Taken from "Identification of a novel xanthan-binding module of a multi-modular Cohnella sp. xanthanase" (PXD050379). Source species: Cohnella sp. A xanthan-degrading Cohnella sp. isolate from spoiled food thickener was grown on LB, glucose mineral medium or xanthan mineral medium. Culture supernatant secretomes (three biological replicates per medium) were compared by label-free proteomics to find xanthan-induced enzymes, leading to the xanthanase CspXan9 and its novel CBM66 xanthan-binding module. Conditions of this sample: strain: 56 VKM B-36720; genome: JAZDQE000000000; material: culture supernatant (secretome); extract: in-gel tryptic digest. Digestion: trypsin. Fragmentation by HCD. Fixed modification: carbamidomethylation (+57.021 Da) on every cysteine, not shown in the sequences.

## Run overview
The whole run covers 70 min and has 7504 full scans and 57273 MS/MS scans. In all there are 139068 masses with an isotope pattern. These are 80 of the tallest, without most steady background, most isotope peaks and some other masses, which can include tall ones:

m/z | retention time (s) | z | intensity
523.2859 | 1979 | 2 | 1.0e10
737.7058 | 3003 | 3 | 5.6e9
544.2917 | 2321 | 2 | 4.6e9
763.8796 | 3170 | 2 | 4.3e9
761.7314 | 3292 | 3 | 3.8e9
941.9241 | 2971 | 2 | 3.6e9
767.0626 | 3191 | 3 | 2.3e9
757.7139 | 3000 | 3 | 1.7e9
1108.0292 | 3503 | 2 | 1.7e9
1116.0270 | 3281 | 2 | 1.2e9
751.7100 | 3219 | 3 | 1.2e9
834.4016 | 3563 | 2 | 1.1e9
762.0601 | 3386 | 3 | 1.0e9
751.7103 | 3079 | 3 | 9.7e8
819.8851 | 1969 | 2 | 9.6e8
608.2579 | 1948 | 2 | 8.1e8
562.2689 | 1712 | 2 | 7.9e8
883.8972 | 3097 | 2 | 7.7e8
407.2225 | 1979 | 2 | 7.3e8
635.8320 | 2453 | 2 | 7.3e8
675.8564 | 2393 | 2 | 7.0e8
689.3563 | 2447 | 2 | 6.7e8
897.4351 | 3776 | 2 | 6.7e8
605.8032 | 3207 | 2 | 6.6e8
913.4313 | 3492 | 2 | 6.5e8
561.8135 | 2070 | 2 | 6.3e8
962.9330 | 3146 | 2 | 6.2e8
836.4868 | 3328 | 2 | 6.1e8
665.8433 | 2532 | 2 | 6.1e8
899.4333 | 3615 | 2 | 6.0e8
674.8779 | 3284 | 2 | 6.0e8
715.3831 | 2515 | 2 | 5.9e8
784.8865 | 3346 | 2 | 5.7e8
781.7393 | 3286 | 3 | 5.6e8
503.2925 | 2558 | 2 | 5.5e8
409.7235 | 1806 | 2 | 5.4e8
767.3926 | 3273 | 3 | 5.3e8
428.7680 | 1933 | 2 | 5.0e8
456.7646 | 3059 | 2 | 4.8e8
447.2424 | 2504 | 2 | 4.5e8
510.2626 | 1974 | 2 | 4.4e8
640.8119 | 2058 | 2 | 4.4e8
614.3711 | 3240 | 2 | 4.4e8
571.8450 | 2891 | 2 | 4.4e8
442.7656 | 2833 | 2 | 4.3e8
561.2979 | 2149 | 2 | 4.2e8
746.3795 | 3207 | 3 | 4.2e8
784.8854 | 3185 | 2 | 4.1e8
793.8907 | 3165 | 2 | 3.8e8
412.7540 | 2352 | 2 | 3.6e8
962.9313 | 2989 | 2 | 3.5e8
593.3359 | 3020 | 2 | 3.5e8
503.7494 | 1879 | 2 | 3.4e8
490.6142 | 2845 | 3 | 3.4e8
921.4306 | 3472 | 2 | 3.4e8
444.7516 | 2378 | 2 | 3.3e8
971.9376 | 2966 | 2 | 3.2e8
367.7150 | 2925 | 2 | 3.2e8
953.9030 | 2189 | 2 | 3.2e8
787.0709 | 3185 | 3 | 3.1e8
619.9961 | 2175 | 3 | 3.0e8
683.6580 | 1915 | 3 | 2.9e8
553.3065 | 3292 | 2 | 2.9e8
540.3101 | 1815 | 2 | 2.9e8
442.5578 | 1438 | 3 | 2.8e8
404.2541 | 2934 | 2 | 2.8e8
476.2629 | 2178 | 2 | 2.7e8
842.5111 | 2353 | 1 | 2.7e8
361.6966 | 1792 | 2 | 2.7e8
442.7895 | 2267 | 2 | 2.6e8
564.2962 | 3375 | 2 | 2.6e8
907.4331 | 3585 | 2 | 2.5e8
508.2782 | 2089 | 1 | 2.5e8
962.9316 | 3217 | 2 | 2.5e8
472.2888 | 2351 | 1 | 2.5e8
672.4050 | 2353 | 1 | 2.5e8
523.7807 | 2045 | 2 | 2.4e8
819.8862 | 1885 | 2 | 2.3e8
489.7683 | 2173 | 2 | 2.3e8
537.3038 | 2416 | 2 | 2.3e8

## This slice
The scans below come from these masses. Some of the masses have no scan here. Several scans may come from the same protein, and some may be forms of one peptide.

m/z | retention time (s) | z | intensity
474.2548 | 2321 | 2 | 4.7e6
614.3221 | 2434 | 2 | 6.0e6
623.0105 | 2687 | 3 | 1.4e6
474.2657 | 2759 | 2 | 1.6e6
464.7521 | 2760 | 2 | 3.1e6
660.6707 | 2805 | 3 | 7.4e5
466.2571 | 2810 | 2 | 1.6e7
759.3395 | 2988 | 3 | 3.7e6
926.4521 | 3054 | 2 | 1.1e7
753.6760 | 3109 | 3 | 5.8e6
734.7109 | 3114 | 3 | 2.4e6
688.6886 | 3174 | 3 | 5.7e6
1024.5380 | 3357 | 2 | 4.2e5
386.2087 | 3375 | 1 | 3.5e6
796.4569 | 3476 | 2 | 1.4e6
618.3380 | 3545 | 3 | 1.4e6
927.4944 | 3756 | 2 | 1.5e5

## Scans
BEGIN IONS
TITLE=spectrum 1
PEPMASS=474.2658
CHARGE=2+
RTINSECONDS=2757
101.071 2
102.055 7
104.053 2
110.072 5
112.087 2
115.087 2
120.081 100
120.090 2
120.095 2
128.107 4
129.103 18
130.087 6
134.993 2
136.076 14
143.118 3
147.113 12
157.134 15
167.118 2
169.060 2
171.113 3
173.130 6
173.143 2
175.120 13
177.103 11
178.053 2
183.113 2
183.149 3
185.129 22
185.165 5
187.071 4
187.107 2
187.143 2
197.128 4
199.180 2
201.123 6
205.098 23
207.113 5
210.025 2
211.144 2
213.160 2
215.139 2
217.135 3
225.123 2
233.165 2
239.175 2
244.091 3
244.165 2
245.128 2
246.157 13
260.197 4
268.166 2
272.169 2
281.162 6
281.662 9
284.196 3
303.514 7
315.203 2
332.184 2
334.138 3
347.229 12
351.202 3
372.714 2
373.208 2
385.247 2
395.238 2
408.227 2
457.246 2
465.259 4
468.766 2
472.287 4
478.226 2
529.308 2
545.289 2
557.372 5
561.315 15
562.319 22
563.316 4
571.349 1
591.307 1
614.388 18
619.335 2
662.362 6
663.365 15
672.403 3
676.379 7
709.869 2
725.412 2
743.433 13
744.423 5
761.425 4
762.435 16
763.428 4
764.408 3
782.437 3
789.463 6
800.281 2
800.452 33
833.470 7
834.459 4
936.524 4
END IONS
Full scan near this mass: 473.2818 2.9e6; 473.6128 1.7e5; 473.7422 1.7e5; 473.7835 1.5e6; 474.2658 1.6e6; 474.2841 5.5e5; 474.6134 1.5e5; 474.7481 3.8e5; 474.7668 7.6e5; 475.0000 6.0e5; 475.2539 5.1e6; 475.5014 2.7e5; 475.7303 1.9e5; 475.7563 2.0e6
Identified fragments:
ion	m/z
y1	147.113
y2	260.197
y3	347.229
y5	557.372
y6	614.388
y7	743.433
y8	800.452
b2	205.098
b3	334.138
y1-H2O	129.103
y1-NH3	130.087
y7-H2O	725.412
y8-H2O	782.437
a2	177.103
p-H2O++	465.259
internal GEG	244.091
internal GPI	268.166
immonium E	102.055
immonium F	120.081
Top candidate: FGEGPISLK (confidence 99%)
Source protein: Rrf2 family transcriptional regulator (KB449_17355, A0ABT6TKF9, Cohnella hashimotonis)

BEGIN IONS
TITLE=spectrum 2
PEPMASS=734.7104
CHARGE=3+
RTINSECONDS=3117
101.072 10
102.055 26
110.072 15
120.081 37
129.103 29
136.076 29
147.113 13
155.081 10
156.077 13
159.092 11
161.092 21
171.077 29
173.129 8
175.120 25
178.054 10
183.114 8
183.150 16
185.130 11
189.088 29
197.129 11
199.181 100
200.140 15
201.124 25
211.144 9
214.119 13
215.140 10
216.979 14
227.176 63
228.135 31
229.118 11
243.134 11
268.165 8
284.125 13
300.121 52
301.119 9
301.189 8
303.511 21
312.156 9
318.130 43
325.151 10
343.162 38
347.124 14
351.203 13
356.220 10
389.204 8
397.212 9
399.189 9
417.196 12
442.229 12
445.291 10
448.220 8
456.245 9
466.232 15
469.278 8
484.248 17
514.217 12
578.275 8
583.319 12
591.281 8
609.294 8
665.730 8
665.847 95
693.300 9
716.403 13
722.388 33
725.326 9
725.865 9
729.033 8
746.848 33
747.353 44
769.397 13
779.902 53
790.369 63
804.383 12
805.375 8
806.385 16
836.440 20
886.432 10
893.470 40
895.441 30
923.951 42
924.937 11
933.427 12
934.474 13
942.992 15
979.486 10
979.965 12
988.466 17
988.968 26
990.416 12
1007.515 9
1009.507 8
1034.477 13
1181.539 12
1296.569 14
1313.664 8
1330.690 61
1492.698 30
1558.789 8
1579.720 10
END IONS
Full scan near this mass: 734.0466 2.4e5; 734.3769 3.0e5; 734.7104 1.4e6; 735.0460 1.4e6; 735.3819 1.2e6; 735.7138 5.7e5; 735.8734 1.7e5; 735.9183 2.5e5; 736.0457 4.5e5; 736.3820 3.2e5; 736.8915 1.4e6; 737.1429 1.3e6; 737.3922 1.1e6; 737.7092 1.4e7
Identified fragments:
ion	m/z
y1	175.120
y4	445.291
y7	804.383
y8	933.427
y9	1034.477
y10	1181.539
y10++	591.281
y11	1296.569
y13	1492.698
y13++	746.848
y14	1579.720
y14++	790.369
y16++	895.441
y17++	923.951
y18++	988.466
b2	227.176
b3	356.220
y16-H2O++	886.432
y18-NH3++	979.965
a2	199.181
p-NH3+++	729.033
internal GPI	268.165
internal EGP	284.125
internal PVD	312.156
internal LEGP	397.212
internal SPVD	399.189
immonium E	102.055
immonium F	120.081
y13++ iso1	747.353
y18++ iso1	988.968
Top candidate: ILEGPISPVDFTEEDDAAKR (confidence 90%)
Source protein: Rrf2 family transcriptional regulator (KB449_17355, A0ABT6TKF9, Cohnella hashimotonis)

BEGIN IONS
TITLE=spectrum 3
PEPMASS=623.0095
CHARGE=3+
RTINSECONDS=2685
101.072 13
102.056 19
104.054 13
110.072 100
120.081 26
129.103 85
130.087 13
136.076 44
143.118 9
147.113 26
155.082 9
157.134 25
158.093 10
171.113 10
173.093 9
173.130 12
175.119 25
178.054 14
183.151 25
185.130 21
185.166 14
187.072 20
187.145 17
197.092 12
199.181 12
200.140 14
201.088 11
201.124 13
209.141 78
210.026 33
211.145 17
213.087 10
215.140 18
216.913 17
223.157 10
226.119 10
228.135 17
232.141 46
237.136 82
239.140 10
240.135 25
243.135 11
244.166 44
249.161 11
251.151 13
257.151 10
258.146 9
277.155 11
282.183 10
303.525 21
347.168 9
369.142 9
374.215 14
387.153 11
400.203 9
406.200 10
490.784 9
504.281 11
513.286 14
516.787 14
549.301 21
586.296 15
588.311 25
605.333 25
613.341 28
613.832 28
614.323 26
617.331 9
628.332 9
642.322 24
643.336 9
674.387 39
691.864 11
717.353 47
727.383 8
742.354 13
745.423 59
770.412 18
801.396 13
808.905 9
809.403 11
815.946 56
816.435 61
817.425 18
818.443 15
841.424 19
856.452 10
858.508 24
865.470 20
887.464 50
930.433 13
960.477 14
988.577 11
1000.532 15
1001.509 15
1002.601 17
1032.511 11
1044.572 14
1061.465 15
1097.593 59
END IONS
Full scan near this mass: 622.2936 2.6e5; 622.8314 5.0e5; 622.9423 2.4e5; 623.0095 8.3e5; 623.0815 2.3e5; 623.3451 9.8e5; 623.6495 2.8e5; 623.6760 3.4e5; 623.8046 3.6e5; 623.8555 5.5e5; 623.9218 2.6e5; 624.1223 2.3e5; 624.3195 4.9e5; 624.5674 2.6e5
Identified fragments:
ion	m/z
y1	175.119
y2	232.141
y3	347.168
y5	588.311
y6	717.353
y7	816.435
y8	887.464
y9	1000.532
y10	1097.593
y10++	549.301
y11++	613.341
y14++	815.946
y15++	865.470
b2	237.136
b3	400.203
b4	513.286
b5	642.322
b6	770.412
b8++	490.784
b14++	818.443
y1-NH3	158.093
a2	209.141
p-NH3+++	617.331
internal AV-CO	143.118
internal LA-CO	157.134
internal AV	171.113
internal PL-CO	183.151
internal LA	185.130
internal PL	211.145
internal LE-CO	215.140
internal EK-H2O	240.135
internal LE	243.135
internal YL-CO	249.161
internal EK	258.146
internal YL	277.155
internal PLA	282.183
internal YLE	406.200
immonium Q	101.072
immonium E	102.056
immonium H	110.072
immonium Y	136.076
Top candidate: HVYLEKPLAVELQDGR (confidence 99%)
Source protein: Gfo/Idh/MocA family oxidoreductase (KB449_21185, A0ABT6TKY3, Cohnella hashimotonis)

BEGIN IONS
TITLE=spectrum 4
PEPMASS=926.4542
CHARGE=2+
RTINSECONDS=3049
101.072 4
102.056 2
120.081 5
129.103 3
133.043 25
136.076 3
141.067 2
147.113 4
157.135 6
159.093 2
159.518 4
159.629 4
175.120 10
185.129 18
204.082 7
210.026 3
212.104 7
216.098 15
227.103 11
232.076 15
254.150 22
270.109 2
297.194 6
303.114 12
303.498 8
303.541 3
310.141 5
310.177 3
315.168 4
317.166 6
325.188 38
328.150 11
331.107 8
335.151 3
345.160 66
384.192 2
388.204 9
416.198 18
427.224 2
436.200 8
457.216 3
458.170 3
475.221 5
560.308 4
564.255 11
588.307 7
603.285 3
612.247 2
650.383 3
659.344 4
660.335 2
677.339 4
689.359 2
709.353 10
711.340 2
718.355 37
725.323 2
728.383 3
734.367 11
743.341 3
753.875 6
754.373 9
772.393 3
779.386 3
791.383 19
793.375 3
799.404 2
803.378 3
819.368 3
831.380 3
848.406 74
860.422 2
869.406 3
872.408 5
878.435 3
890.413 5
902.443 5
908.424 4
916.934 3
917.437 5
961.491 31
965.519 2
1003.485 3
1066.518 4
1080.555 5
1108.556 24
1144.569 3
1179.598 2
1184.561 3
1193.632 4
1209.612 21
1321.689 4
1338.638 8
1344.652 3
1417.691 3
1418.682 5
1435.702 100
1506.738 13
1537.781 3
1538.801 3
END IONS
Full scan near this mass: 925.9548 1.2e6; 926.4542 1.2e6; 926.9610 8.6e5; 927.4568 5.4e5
Identified fragments:
ion	m/z
y1	175.120
y2	335.151
y3	436.200
y4	564.255
y5	677.339
y6	734.367
y7	791.383
y8	848.406
y9	961.491
y10	1108.556
y11	1209.612
y12	1338.638
y13	1435.702
y13++	718.355
y14	1506.738
y14++	753.875
y16++	869.406
b2	185.129
b3	345.160
b4	416.198
b7	743.341
b8	890.413
b9	1003.485
y8-NH3	831.380
y13-H2O	1417.691
y13-NH3	1418.682
y13-H2O++	709.353
b7-H2O	725.323
b8-H2O	872.408
a2	157.135
a3	317.166
a4	388.204
p-H2O++	916.934
p-NH3++	917.437
internal AC-CO	204.082
internal PE	227.103
internal AC	232.076
internal ACA	303.114
internal PET-H2O	310.141
internal PET	328.150
internal CAPE	458.170
internal PETF	475.221
internal PETFL	588.307
immonium Q	101.072
immonium E	102.056
immonium F	120.081
immonium C(cam)	133.043
y14++ iso1	754.373
Top candidate: IACAPETFLGGGIQTCR at M+1 (confidence 99%)
Source protein: Gfo/Idh/MocA family oxidoreductase (KB449_21185, A0ABT6TKY3, Cohnella hashimotonis)

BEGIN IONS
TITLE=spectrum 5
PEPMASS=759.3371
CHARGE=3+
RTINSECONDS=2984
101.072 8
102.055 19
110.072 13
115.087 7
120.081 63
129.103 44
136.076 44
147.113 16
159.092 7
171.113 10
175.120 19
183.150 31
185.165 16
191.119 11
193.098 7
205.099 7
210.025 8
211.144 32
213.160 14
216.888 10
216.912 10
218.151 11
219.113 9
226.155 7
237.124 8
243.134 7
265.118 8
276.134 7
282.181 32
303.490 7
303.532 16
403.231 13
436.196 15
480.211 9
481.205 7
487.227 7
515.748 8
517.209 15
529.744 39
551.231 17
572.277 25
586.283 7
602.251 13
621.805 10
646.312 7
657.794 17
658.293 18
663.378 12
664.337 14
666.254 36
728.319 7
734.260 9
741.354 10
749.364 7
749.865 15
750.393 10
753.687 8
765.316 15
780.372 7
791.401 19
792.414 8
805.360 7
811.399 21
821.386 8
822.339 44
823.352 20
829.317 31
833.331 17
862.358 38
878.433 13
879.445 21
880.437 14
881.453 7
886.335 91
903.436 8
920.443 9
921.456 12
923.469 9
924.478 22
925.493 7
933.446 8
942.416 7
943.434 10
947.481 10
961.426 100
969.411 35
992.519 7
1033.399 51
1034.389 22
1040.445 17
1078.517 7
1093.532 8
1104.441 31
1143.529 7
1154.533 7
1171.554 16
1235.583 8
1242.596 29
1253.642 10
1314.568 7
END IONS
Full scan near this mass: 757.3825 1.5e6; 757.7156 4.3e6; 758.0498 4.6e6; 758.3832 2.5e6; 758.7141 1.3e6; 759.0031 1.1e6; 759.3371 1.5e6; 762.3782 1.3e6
Identified fragments:
ion	m/z
y1	175.120
y3	436.196
y4	551.231
y5	666.254
y6	829.317
y7	886.335
y8	1033.399
y8++	517.209
y9	1104.441
y11	1314.568
y11++	657.794
b2	226.155
b8	862.358
b9	961.426
b10++	529.744
b11	1171.554
b11++	586.283
b12	1242.596
b12++	621.805
y4-CH4SO	487.227
y5-CH4SO	602.251
y6-CH4SO	765.316
y7-CH4SO	822.339
y8-CH4SO	969.411
y9-CH4SO	1040.445
b5-H2O++	219.113
b11-NH3	1154.533
internal PL-CO	183.150
internal FG	205.099
internal PL	211.144
internal AFG	276.134
internal PLA	282.181
immonium E	102.055
immonium F	120.081
immonium Y	136.076
y11++ iso1	658.293
Top candidate: KPGGDYEDVPLAFGYDDNM(+15.99)R at M+1 (confidence 99%)
Source protein: Gfo/Idh/MocA family oxidoreductase (KB449_21185, A0ABT6TKY3, Cohnella hashimotonis)

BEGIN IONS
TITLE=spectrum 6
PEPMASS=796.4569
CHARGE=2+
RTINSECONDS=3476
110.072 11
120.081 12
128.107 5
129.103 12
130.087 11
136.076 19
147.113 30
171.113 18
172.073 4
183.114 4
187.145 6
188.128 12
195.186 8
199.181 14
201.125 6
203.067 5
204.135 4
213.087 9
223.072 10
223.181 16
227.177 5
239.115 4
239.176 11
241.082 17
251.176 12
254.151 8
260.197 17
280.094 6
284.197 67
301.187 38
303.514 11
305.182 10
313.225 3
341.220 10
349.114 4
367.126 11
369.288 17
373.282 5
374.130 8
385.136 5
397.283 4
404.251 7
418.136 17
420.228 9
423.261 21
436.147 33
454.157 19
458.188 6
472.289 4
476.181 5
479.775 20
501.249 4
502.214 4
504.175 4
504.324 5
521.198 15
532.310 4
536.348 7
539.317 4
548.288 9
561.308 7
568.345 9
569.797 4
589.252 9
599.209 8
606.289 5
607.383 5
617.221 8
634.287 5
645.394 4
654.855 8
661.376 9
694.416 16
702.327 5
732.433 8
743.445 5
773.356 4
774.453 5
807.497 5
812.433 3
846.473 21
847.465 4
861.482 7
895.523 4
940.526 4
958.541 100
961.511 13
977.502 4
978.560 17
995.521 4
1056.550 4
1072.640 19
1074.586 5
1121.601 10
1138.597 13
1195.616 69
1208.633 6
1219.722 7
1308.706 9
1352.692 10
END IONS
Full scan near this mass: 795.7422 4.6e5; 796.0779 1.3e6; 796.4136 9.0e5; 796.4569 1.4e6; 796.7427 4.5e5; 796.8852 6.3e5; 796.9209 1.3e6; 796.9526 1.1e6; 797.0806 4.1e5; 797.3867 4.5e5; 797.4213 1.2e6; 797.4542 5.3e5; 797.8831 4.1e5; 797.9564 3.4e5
Identified fragments:
ion	m/z
y1	147.113
y2	260.197
y3	423.261
y4	536.348
y5	607.383
y6	694.416
y7	807.497
y7++	404.251
y9	978.560
y10	1138.597
y10++	569.797
y11	1195.616
y12	1308.706
y12++	654.855
b2	171.113
b3	284.197
b4	397.283
b11	1056.550
y1-H2O	129.103
y1-NH3	130.087
a4	369.288
internal GLIG	341.220
immonium Y	136.076
Top candidate: IGLIGCGNISAIYLK (confidence 90%)
Source protein: Gfo/Idh/MocA family oxidoreductase (KB449_21185, A0ABT6TKY3, Cohnella hashimotonis)

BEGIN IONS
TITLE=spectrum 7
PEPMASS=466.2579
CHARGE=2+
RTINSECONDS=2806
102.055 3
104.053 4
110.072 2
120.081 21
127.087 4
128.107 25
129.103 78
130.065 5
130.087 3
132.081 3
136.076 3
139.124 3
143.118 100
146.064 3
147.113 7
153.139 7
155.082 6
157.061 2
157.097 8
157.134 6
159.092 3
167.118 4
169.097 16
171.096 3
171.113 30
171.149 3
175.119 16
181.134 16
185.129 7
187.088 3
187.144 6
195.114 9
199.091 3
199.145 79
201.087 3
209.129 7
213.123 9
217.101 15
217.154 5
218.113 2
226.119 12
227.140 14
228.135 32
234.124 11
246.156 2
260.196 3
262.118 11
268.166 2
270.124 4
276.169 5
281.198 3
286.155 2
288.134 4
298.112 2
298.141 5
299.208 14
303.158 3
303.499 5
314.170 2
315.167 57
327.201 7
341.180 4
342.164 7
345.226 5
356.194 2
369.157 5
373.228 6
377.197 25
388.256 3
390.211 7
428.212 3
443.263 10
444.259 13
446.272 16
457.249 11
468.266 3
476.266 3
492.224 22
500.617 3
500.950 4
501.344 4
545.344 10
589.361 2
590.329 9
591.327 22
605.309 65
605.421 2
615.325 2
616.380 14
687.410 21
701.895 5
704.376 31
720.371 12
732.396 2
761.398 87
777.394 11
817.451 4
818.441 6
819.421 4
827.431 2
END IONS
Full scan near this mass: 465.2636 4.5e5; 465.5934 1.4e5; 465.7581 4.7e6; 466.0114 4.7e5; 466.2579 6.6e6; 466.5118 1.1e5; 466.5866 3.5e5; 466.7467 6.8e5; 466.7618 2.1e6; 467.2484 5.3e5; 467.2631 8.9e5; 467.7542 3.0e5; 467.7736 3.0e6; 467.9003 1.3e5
Identified fragments:
ion	m/z
y1	175.119
y2	246.156
y3	377.197
y4	492.224
y5	605.309
y5++	303.158
y6	704.376
y7	761.398
b2	171.113
b3	228.135
b4	327.201
a2	143.118
a4	299.208
p-H2O++	457.249
immonium M	104.053
Top candidate: GIGVIDMAR (confidence 99%)
Source protein: Gfo/Idh/MocA family oxidoreductase (KB449_21185, A0ABT6TKY3, Cohnella hashimotonis)

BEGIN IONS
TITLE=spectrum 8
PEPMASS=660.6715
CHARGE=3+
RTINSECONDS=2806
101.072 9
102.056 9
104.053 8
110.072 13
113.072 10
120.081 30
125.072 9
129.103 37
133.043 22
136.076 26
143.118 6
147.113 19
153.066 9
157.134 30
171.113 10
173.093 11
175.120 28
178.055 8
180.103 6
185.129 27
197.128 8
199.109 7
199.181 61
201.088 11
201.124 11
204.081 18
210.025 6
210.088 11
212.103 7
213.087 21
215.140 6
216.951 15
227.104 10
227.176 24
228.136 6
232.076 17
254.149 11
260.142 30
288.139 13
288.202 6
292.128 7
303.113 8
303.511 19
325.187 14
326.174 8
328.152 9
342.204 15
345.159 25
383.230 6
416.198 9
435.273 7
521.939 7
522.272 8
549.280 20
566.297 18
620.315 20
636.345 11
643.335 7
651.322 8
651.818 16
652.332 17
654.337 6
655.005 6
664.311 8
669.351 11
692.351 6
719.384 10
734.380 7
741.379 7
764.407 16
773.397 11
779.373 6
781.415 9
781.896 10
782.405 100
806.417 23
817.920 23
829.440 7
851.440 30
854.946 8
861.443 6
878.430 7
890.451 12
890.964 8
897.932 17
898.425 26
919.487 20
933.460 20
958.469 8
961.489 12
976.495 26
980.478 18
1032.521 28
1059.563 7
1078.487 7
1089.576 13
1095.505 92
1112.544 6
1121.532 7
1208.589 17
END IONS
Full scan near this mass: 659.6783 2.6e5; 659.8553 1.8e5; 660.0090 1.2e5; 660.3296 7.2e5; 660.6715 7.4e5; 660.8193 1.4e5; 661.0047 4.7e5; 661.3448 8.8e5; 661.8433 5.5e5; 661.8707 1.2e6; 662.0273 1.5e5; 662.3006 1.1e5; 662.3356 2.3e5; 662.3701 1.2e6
Identified fragments:
ion	m/z
y1	147.113
y5	692.351
y8	919.487
y9	976.495
y10	1089.576
y12++	669.351
y14++	782.405
y15++	817.920
y16++	897.932
y17++	933.460
b2	185.129
b3	345.159
b4	416.198
y1-H2O	129.103
y14-H2O++	773.397
a2	157.134
p-H2O+++	654.337
internal LGG	228.136
internal ACA	303.113
internal PET	328.152
immonium Q	101.072
immonium E	102.056
immonium F	120.081
immonium C(cam)	133.043
Top candidate: IACAPETFLGGGIQTCRK at M+1 (confidence 99%)
Source protein: Gfo/Idh/MocA family oxidoreductase (KB449_21185, A0ABT6TKY3, Cohnella hashimotonis)

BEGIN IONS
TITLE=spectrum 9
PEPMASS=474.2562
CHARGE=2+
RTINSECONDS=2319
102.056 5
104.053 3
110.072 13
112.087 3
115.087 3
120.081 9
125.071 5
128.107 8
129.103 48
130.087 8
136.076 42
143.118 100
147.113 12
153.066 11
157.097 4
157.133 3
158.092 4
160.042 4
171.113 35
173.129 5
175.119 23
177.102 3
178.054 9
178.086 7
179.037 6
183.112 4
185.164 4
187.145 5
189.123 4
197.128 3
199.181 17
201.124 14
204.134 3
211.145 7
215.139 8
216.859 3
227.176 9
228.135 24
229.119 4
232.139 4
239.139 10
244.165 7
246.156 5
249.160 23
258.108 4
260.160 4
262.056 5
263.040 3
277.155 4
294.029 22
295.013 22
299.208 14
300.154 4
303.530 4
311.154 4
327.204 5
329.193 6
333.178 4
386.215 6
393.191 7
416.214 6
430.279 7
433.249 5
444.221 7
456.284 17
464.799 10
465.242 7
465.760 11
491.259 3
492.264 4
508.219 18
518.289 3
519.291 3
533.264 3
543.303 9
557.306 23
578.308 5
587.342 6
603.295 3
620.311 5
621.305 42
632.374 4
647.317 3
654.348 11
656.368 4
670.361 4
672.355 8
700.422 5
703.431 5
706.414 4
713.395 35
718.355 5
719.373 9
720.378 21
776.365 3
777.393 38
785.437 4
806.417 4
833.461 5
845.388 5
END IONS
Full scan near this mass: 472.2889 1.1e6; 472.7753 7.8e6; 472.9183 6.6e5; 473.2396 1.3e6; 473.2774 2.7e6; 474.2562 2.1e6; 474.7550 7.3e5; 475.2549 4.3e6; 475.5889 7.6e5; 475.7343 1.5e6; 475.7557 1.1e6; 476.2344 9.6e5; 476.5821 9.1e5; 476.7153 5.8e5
Compared with scan 7, this peptide measures about 16.00 Da heavier. Recurring here: scan 7's b2, b3, b4, y1 and y2. Moved by the same mass, divided by the ion's charge: that scan's y3 to 393.191, y4 to 508.219, y5 to 621.305, y5++ to 311.154, y6 to 720.378.
Identified fragments:
ion	m/z
y1	175.119
y2	246.156
y3	393.191
y4	508.219
y5	621.305
y5++	311.154
y6	720.378
y7	777.393
b2	171.113
b3	228.135
b4	327.204
y1-NH3	158.092
y3-CH4SO	329.193
y4-CH4SO	444.221
y5-CH4SO	557.306
y5-H2O	603.295
y7-CH4SO	713.395
a2	143.118
a4	299.208
immonium M	104.053
immonium R-NH3	112.087
Top candidate: GIGVIDM(+15.99)AR (confidence 99%)
Source protein: Gfo/Idh/MocA family oxidoreductase (KB449_21185, A0ABT6TKY3, Cohnella hashimotonis)

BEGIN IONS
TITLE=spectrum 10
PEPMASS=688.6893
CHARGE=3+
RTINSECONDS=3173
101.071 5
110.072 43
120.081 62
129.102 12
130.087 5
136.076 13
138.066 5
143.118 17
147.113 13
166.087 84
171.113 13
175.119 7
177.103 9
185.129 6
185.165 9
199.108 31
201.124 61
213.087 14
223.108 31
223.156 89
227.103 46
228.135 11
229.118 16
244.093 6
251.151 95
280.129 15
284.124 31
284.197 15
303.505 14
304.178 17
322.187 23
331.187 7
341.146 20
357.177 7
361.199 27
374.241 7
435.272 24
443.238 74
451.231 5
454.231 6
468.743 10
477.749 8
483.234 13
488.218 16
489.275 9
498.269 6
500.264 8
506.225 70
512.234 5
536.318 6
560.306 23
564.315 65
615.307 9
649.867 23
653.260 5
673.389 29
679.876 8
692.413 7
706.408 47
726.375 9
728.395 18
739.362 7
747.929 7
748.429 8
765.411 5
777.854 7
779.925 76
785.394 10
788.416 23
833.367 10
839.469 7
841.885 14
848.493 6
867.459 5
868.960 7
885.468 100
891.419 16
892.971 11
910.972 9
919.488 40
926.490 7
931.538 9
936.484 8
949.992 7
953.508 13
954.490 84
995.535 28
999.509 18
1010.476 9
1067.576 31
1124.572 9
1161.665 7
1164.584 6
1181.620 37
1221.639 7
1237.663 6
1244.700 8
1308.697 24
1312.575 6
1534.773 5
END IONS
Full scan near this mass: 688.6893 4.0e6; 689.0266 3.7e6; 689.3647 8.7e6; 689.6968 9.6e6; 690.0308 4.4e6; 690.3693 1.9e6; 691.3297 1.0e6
Identified fragments:
ion	m/z
y1	166.087
y2	223.108
y3	280.129
y5	506.225
y6	653.260
b2	251.151
b3	322.187
b4	435.272
b5	564.315
b6++	331.187
b12++	649.867
b13++	706.408
b14++	779.925
b16++	892.971
b18++	949.992
y5-H2O	488.218
b3-H2O	304.178
a2	223.156
a5	536.318
internal EGG	244.093
internal PEG	284.124
internal PEGG	341.146
immonium H	110.072
immonium F	120.081
Top candidate: HIALEPLAERPAIM(+15.99)PEGGF (confidence 99%)
Source protein: Gfo/Idh/MocA family oxidoreductase (KB449_21185, A0ABT6TKY3, Cohnella hashimotonis)

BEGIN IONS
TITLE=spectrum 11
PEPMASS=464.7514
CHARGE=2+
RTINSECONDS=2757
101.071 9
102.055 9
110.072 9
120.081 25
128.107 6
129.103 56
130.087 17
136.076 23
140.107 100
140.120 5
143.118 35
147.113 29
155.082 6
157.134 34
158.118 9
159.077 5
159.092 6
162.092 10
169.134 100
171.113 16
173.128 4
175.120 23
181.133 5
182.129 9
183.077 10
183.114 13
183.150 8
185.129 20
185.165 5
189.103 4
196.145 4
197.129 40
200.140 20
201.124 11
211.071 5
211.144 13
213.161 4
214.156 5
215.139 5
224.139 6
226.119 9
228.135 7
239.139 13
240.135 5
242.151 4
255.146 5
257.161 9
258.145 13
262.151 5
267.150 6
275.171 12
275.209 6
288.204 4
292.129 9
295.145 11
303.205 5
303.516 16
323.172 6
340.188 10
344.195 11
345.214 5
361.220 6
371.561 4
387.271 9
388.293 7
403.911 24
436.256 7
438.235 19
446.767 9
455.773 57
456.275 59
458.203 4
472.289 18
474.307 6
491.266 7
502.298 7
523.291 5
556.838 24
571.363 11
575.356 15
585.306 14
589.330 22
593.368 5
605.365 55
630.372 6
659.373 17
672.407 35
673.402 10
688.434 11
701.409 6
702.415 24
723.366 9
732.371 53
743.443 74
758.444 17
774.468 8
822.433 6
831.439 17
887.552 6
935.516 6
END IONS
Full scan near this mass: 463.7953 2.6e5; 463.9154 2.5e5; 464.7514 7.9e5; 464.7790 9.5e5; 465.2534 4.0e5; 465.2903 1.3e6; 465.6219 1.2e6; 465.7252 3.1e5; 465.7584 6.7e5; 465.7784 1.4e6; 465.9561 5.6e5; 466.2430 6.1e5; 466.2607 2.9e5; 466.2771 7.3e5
Identified fragments:
ion	m/z
y1	147.113
y2	275.171
y3	438.235
y4	585.306
y5	732.371
y6	831.439
b2	197.129
b3	344.195
b4	491.266
y1-H2O	129.103
y1-NH3	130.087
y2-H2O	257.161
y2-NH3	258.145
a2	169.134
immonium Q	101.071
immonium F	120.081
immonium Y	136.076
Top candidate: PVFFYQK (confidence 99%)
Source protein: Gfo/Idh/MocA family oxidoreductase (KB449_21185, A0ABT6TKY3, Cohnella hashimotonis)

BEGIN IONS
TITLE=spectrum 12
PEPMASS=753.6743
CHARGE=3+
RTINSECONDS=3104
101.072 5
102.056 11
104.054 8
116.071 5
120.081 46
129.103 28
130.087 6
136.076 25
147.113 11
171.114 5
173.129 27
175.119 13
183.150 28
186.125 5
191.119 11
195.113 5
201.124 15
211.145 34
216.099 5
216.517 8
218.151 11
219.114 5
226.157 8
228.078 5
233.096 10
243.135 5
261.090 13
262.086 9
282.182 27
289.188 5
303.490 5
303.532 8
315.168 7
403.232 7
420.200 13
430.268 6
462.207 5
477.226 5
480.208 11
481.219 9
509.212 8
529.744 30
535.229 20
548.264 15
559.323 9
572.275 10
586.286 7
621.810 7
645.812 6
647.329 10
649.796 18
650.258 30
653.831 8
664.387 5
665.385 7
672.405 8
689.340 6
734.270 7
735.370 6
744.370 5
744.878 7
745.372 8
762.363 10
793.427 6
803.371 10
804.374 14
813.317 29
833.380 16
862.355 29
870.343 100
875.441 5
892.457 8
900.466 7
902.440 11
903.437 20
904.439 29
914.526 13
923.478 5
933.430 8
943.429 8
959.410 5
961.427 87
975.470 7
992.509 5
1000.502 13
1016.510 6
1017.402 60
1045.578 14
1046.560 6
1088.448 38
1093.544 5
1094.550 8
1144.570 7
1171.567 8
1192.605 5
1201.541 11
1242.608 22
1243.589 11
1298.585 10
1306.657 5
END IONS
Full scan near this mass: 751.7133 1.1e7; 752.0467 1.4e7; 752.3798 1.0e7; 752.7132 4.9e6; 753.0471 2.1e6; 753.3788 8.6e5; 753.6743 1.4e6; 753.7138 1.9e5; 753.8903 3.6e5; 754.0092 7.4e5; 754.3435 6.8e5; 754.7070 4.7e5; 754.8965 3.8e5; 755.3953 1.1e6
Identified fragments:
ion	m/z
y1	175.119
y3	420.200
y4	535.229
y5	650.258
y6	813.317
y7	870.343
y8	1017.402
y8++	509.212
y9	1088.448
y10	1201.541
y11	1298.585
y11++	649.796
b2	226.157
b8	862.355
b9	961.427
b9++	481.219
b10++	529.744
b11	1171.567
b11++	586.286
b12	1242.608
b12++	621.810
b5-H2O++	219.114
b9-H2O	943.429
a9	933.430
internal PL-CO	183.150
internal PL	211.145
internal PLA	282.182
immonium E	102.056
immonium M	104.054
immonium F	120.081
immonium Y	136.076
Top candidate: KPGGDYEDVPLAFGYDDNMR (confidence 99%)
Source protein: Gfo/Idh/MocA family oxidoreductase (KB449_21185, A0ABT6TKY3, Cohnella hashimotonis)

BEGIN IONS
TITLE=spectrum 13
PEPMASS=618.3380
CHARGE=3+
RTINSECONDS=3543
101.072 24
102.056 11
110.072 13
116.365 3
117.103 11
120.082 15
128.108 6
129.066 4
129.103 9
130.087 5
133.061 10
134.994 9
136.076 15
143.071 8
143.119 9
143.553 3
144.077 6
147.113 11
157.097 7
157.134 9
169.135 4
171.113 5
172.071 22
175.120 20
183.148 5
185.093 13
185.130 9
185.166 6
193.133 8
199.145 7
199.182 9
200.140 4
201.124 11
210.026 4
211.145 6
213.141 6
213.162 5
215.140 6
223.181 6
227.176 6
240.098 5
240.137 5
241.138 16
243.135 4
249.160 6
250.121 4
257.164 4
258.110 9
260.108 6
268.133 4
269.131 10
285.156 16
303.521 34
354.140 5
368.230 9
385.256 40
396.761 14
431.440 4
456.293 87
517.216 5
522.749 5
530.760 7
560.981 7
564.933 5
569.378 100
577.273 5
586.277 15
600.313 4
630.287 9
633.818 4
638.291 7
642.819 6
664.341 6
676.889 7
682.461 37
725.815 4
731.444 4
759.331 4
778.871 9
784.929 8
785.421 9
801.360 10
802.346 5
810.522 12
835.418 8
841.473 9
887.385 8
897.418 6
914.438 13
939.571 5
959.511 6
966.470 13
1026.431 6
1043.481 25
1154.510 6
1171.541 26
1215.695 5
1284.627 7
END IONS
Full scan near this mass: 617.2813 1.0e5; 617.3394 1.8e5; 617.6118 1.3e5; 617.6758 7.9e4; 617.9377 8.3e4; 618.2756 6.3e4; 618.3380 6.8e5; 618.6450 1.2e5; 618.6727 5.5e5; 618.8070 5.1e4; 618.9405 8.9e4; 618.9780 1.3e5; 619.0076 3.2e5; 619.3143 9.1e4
Identified fragments:
ion	m/z
y1	175.120
y3	385.256
y3++	193.133
y4	456.293
y5	569.378
y6	682.461
y7	810.522
y8	939.571
y10	1215.695
y11++	676.889
y13++	784.929
y14++	841.473
b2	172.071
b3	285.156
b6	638.291
b7	801.360
b8	914.438
b9	1043.481
b10	1171.541
b10++	586.277
b11	1284.627
b11++	642.819
y3-NH3	368.230
b3-NH3	268.133
b8-NH3	897.418
b10-NH3	1154.510
b10-H2O++	577.273
b11-H2O++	633.818
a2	144.077
a3	257.164
internal GL-CO	143.119
internal IA-CO	157.134
internal GL	171.113
internal PL-CO	183.148
internal IA	185.130
internal LI-CO	199.182
internal LS	201.124
internal PL	211.145
internal LE-CO	215.140
internal LI	227.176
internal EQ-H2O	240.098
internal LE	243.135
internal EQ	258.110
internal SEH	354.140
immonium Q	101.072
immonium E	102.056
immonium H	110.072
immonium Y	136.076
Top candidate: NGLSEHYLEQLIAPLR (confidence 99%)
Source protein: Rrf2 family transcriptional regulator (KB449_17355, A0ABT6TKF9, Cohnella hashimotonis)

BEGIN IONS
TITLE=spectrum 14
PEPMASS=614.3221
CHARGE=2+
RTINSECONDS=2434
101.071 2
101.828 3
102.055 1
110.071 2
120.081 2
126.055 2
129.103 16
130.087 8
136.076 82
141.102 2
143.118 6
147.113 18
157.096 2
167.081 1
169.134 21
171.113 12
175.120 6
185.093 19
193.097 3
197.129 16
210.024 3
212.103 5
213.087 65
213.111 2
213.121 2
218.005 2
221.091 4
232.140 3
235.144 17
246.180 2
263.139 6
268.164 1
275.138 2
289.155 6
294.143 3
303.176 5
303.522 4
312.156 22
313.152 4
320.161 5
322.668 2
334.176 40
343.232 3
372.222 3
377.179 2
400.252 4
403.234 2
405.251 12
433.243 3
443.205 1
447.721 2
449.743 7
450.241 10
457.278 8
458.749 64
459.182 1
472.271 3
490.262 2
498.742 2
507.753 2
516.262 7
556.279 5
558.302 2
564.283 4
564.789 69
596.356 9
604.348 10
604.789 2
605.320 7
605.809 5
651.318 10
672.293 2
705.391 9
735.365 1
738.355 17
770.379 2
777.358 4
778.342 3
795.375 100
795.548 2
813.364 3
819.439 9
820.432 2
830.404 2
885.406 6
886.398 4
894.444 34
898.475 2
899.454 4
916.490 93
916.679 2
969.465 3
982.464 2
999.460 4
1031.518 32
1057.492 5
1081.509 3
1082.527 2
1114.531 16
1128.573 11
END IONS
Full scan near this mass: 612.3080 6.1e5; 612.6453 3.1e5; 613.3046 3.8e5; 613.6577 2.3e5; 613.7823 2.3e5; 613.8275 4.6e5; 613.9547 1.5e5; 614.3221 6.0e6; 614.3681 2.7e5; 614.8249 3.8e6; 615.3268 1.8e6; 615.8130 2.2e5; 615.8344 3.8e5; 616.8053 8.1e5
Identified fragments:
ion	m/z
y1	147.113
y2	246.180
y3	343.232
y4	400.252
y5	457.278
y6	604.348
y7	705.391
y8	819.439
y9	916.490
y9++	458.749
y10	1031.518
y10++	516.262
y11	1128.573
y11++	564.789
b2	197.129
b3	312.156
b9	885.406
b10	982.464
y1-H2O	129.103
y1-NH3	130.087
y9-H2O	898.475
y9-NH3	899.454
y9-H2O++	449.743
y9-NH3++	450.241
y10-NH3++	507.753
y11-NH3++	556.279
b3-H2O	294.143
a2	169.134
p-H2O++	605.320
p-NH3++	605.809
internal PD-CO	185.093
internal PN	212.103
internal PD	213.087
internal PNT	313.152
immonium F	120.081
Top candidate: VPDPNTFGGPVK (confidence 99%)
Source protein: Gfo/Idh/MocA family oxidoreductase (KB449_21185, A0ABT6TKY3, Cohnella hashimotonis)
Likely interfering peptide: IGYVGSSNFAGR (2+, m/z 614.31): b2 171.113, y1 175.120, y2 232.140, y3 303.176, b3 334.176, b4 433.243, y6 651.318, y7 738.355, y8 795.375, y9 894.444, y11 1114.531

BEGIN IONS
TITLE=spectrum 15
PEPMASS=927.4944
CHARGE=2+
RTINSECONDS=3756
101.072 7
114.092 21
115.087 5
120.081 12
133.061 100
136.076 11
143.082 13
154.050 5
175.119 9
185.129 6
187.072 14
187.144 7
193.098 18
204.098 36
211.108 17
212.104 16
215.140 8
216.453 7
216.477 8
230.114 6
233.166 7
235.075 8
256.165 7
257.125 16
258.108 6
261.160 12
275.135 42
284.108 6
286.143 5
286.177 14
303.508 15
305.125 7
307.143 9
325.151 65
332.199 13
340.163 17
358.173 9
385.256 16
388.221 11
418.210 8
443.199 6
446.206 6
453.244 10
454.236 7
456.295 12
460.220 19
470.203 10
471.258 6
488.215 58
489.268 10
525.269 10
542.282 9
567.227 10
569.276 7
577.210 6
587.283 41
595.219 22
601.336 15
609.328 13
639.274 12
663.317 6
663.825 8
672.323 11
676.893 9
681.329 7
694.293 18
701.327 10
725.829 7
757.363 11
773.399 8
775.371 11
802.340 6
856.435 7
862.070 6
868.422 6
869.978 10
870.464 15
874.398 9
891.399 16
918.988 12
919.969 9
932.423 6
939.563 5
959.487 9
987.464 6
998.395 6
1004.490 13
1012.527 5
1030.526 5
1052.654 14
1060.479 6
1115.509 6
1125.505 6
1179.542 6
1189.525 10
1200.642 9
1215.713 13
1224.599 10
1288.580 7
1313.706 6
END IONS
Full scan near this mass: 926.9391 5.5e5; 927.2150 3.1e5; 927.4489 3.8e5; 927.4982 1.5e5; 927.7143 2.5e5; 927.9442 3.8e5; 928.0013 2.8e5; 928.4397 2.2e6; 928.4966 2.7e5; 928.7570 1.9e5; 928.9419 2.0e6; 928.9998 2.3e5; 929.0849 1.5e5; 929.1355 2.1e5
Relative to scan 13, this peptide measures about 0.98 Da heavier. Shared peaks include that scan's y1, y3, y4, y8, y10 and y11++. Shifted by that mass: that scan's b3 to 286.143, b6 to 639.274, b7 to 802.340.
Identified fragments:
ion	m/z
y1	175.119
y3	385.256
y4	456.295
y8	939.563
y9	1052.654
y10	1215.713
y11++	676.893
y15++	869.978
b3	286.143
b6	639.274
b7	802.340
p-NH3++	918.988
immonium Q	101.072
immonium Y	136.076
Top candidate: N(+0.98)GLSEHYLEQLIAPLR (confidence 90%)
Source protein: Rrf2 family transcriptional regulator (KB449_17355, A0ABT6TKF9, Cohnella hashimotonis)

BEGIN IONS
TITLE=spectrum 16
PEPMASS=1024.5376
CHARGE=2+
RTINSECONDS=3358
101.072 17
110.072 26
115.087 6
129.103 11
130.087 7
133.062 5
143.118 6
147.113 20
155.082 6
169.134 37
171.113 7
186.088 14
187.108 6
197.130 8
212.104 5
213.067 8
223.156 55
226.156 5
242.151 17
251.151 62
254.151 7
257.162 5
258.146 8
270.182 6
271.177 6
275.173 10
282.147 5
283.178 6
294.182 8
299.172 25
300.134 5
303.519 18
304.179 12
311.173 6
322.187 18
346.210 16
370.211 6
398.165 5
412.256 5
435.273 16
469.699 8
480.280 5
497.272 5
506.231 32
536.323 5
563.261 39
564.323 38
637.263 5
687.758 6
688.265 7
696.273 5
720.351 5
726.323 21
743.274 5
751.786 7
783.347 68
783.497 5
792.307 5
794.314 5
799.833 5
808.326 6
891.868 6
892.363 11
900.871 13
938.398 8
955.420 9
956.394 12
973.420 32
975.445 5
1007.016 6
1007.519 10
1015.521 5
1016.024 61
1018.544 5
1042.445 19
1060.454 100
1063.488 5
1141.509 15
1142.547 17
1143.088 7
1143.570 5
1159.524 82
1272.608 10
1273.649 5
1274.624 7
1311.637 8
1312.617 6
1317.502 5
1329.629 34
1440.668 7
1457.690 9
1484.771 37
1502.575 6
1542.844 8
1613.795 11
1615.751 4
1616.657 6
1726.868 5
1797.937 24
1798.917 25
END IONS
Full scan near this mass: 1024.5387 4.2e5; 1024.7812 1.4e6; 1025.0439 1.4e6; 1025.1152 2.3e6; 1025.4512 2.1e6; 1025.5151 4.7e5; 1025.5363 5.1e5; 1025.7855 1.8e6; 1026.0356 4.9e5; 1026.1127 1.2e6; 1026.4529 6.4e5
Relative to scan 10, this peptide measures about 15.99 Da lighter. The peaks in common include scan 10's b2, b3, b4, b5 and y5. Moved by the same mass: that scan's y6 to 637.263.
Identified fragments:
ion	m/z
y5	506.231
y6	637.263
y12	1274.624
y14	1484.771
y15	1613.795
y16	1726.868
y17	1797.937
b2	251.151
b3	322.187
b4	435.273
b5	564.323
b14	1542.844
b3-H2O	304.179
a2	223.156
a5	536.323
p-H2O++	1015.521
p-NH3++	1016.024
immonium H	110.072
Top candidate: HIALEPLAERPAIMPEGGF (confidence 75%)
Source protein: Gfo/Idh/MocA family oxidoreductase (KB449_21185, A0ABT6TKY3, Cohnella hashimotonis), if the peptide is right

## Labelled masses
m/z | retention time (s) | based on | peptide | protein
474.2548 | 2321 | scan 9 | GIGVIDM(+15.99)AR | Gfo/Idh/MocA family oxidoreductase (A0ABT6TKY3)
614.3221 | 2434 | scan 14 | VPDPNTFGGPVK | Gfo/Idh/MocA family oxidoreductase (A0ABT6TKY3)
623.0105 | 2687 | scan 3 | HVYLEKPLAVELQDGR | Gfo/Idh/MocA family oxidoreductase (A0ABT6TKY3)
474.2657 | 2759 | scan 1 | FGEGPISLK | Rrf2 family transcriptional regulator (A0ABT6TKF9)
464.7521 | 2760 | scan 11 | PVFFYQK | Gfo/Idh/MocA family oxidoreductase (A0ABT6TKY3)
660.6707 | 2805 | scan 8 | IACAPETFLGGGIQTCRK at M+1 | Gfo/Idh/MocA family oxidoreductase (A0ABT6TKY3)
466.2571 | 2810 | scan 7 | GIGVIDMAR | Gfo/Idh/MocA family oxidoreductase (A0ABT6TKY3)
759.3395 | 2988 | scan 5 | KPGGDYEDVPLAFGYDDNM(+15.99)R at M+1 | Gfo/Idh/MocA family oxidoreductase (A0ABT6TKY3)
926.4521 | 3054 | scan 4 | IACAPETFLGGGIQTCR at M+1 | Gfo/Idh/MocA family oxidoreductase (A0ABT6TKY3)
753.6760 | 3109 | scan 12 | KPGGDYEDVPLAFGYDDNMR | Gfo/Idh/MocA family oxidoreductase (A0ABT6TKY3)
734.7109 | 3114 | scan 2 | ILEGPISPVDFTEEDDAAKR | Rrf2 family transcriptional regulator (A0ABT6TKF9)
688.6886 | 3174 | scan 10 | HIALEPLAERPAIM(+15.99)PEGGF | Gfo/Idh/MocA family oxidoreductase (A0ABT6TKY3)
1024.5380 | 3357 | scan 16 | HIALEPLAERPAIMPEGGF (uncertain) | Gfo/Idh/MocA family oxidoreductase (A0ABT6TKY3), if the peptide is right
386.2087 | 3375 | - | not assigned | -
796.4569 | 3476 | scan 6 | IGLIGCGNISAIYLK | Gfo/Idh/MocA family oxidoreductase (A0ABT6TKY3)
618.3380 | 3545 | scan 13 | NGLSEHYLEQLIAPLR | Rrf2 family transcriptional regulator (A0ABT6TKF9)
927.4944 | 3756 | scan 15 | N(+0.98)GLSEHYLEQLIAPLR | Rrf2 family transcriptional regulator (A0ABT6TKF9)

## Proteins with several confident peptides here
- Scans 1, 2, 13 and 15: 3 peptides of Rrf2 family transcriptional regulator (KB449_17355, A0ABT6TKF9, Cohnella hashimotonis). These scans cover residues 21-29, 35-50 and 82-101 of its 139 residues.
- Scans 3, 4, 5, 6, 7, 8, 9, 10, 11, 12 and 14: 9 peptides of Gfo/Idh/MocA family oxidoreductase (KB449_21185, A0ABT6TKY3, Cohnella hashimotonis). These scans cover residues 6-20, 90-105, 118-135, 164-170, 268-279, 282-310 and 344-362 of its 363 residues. Scan 16 may belong here too.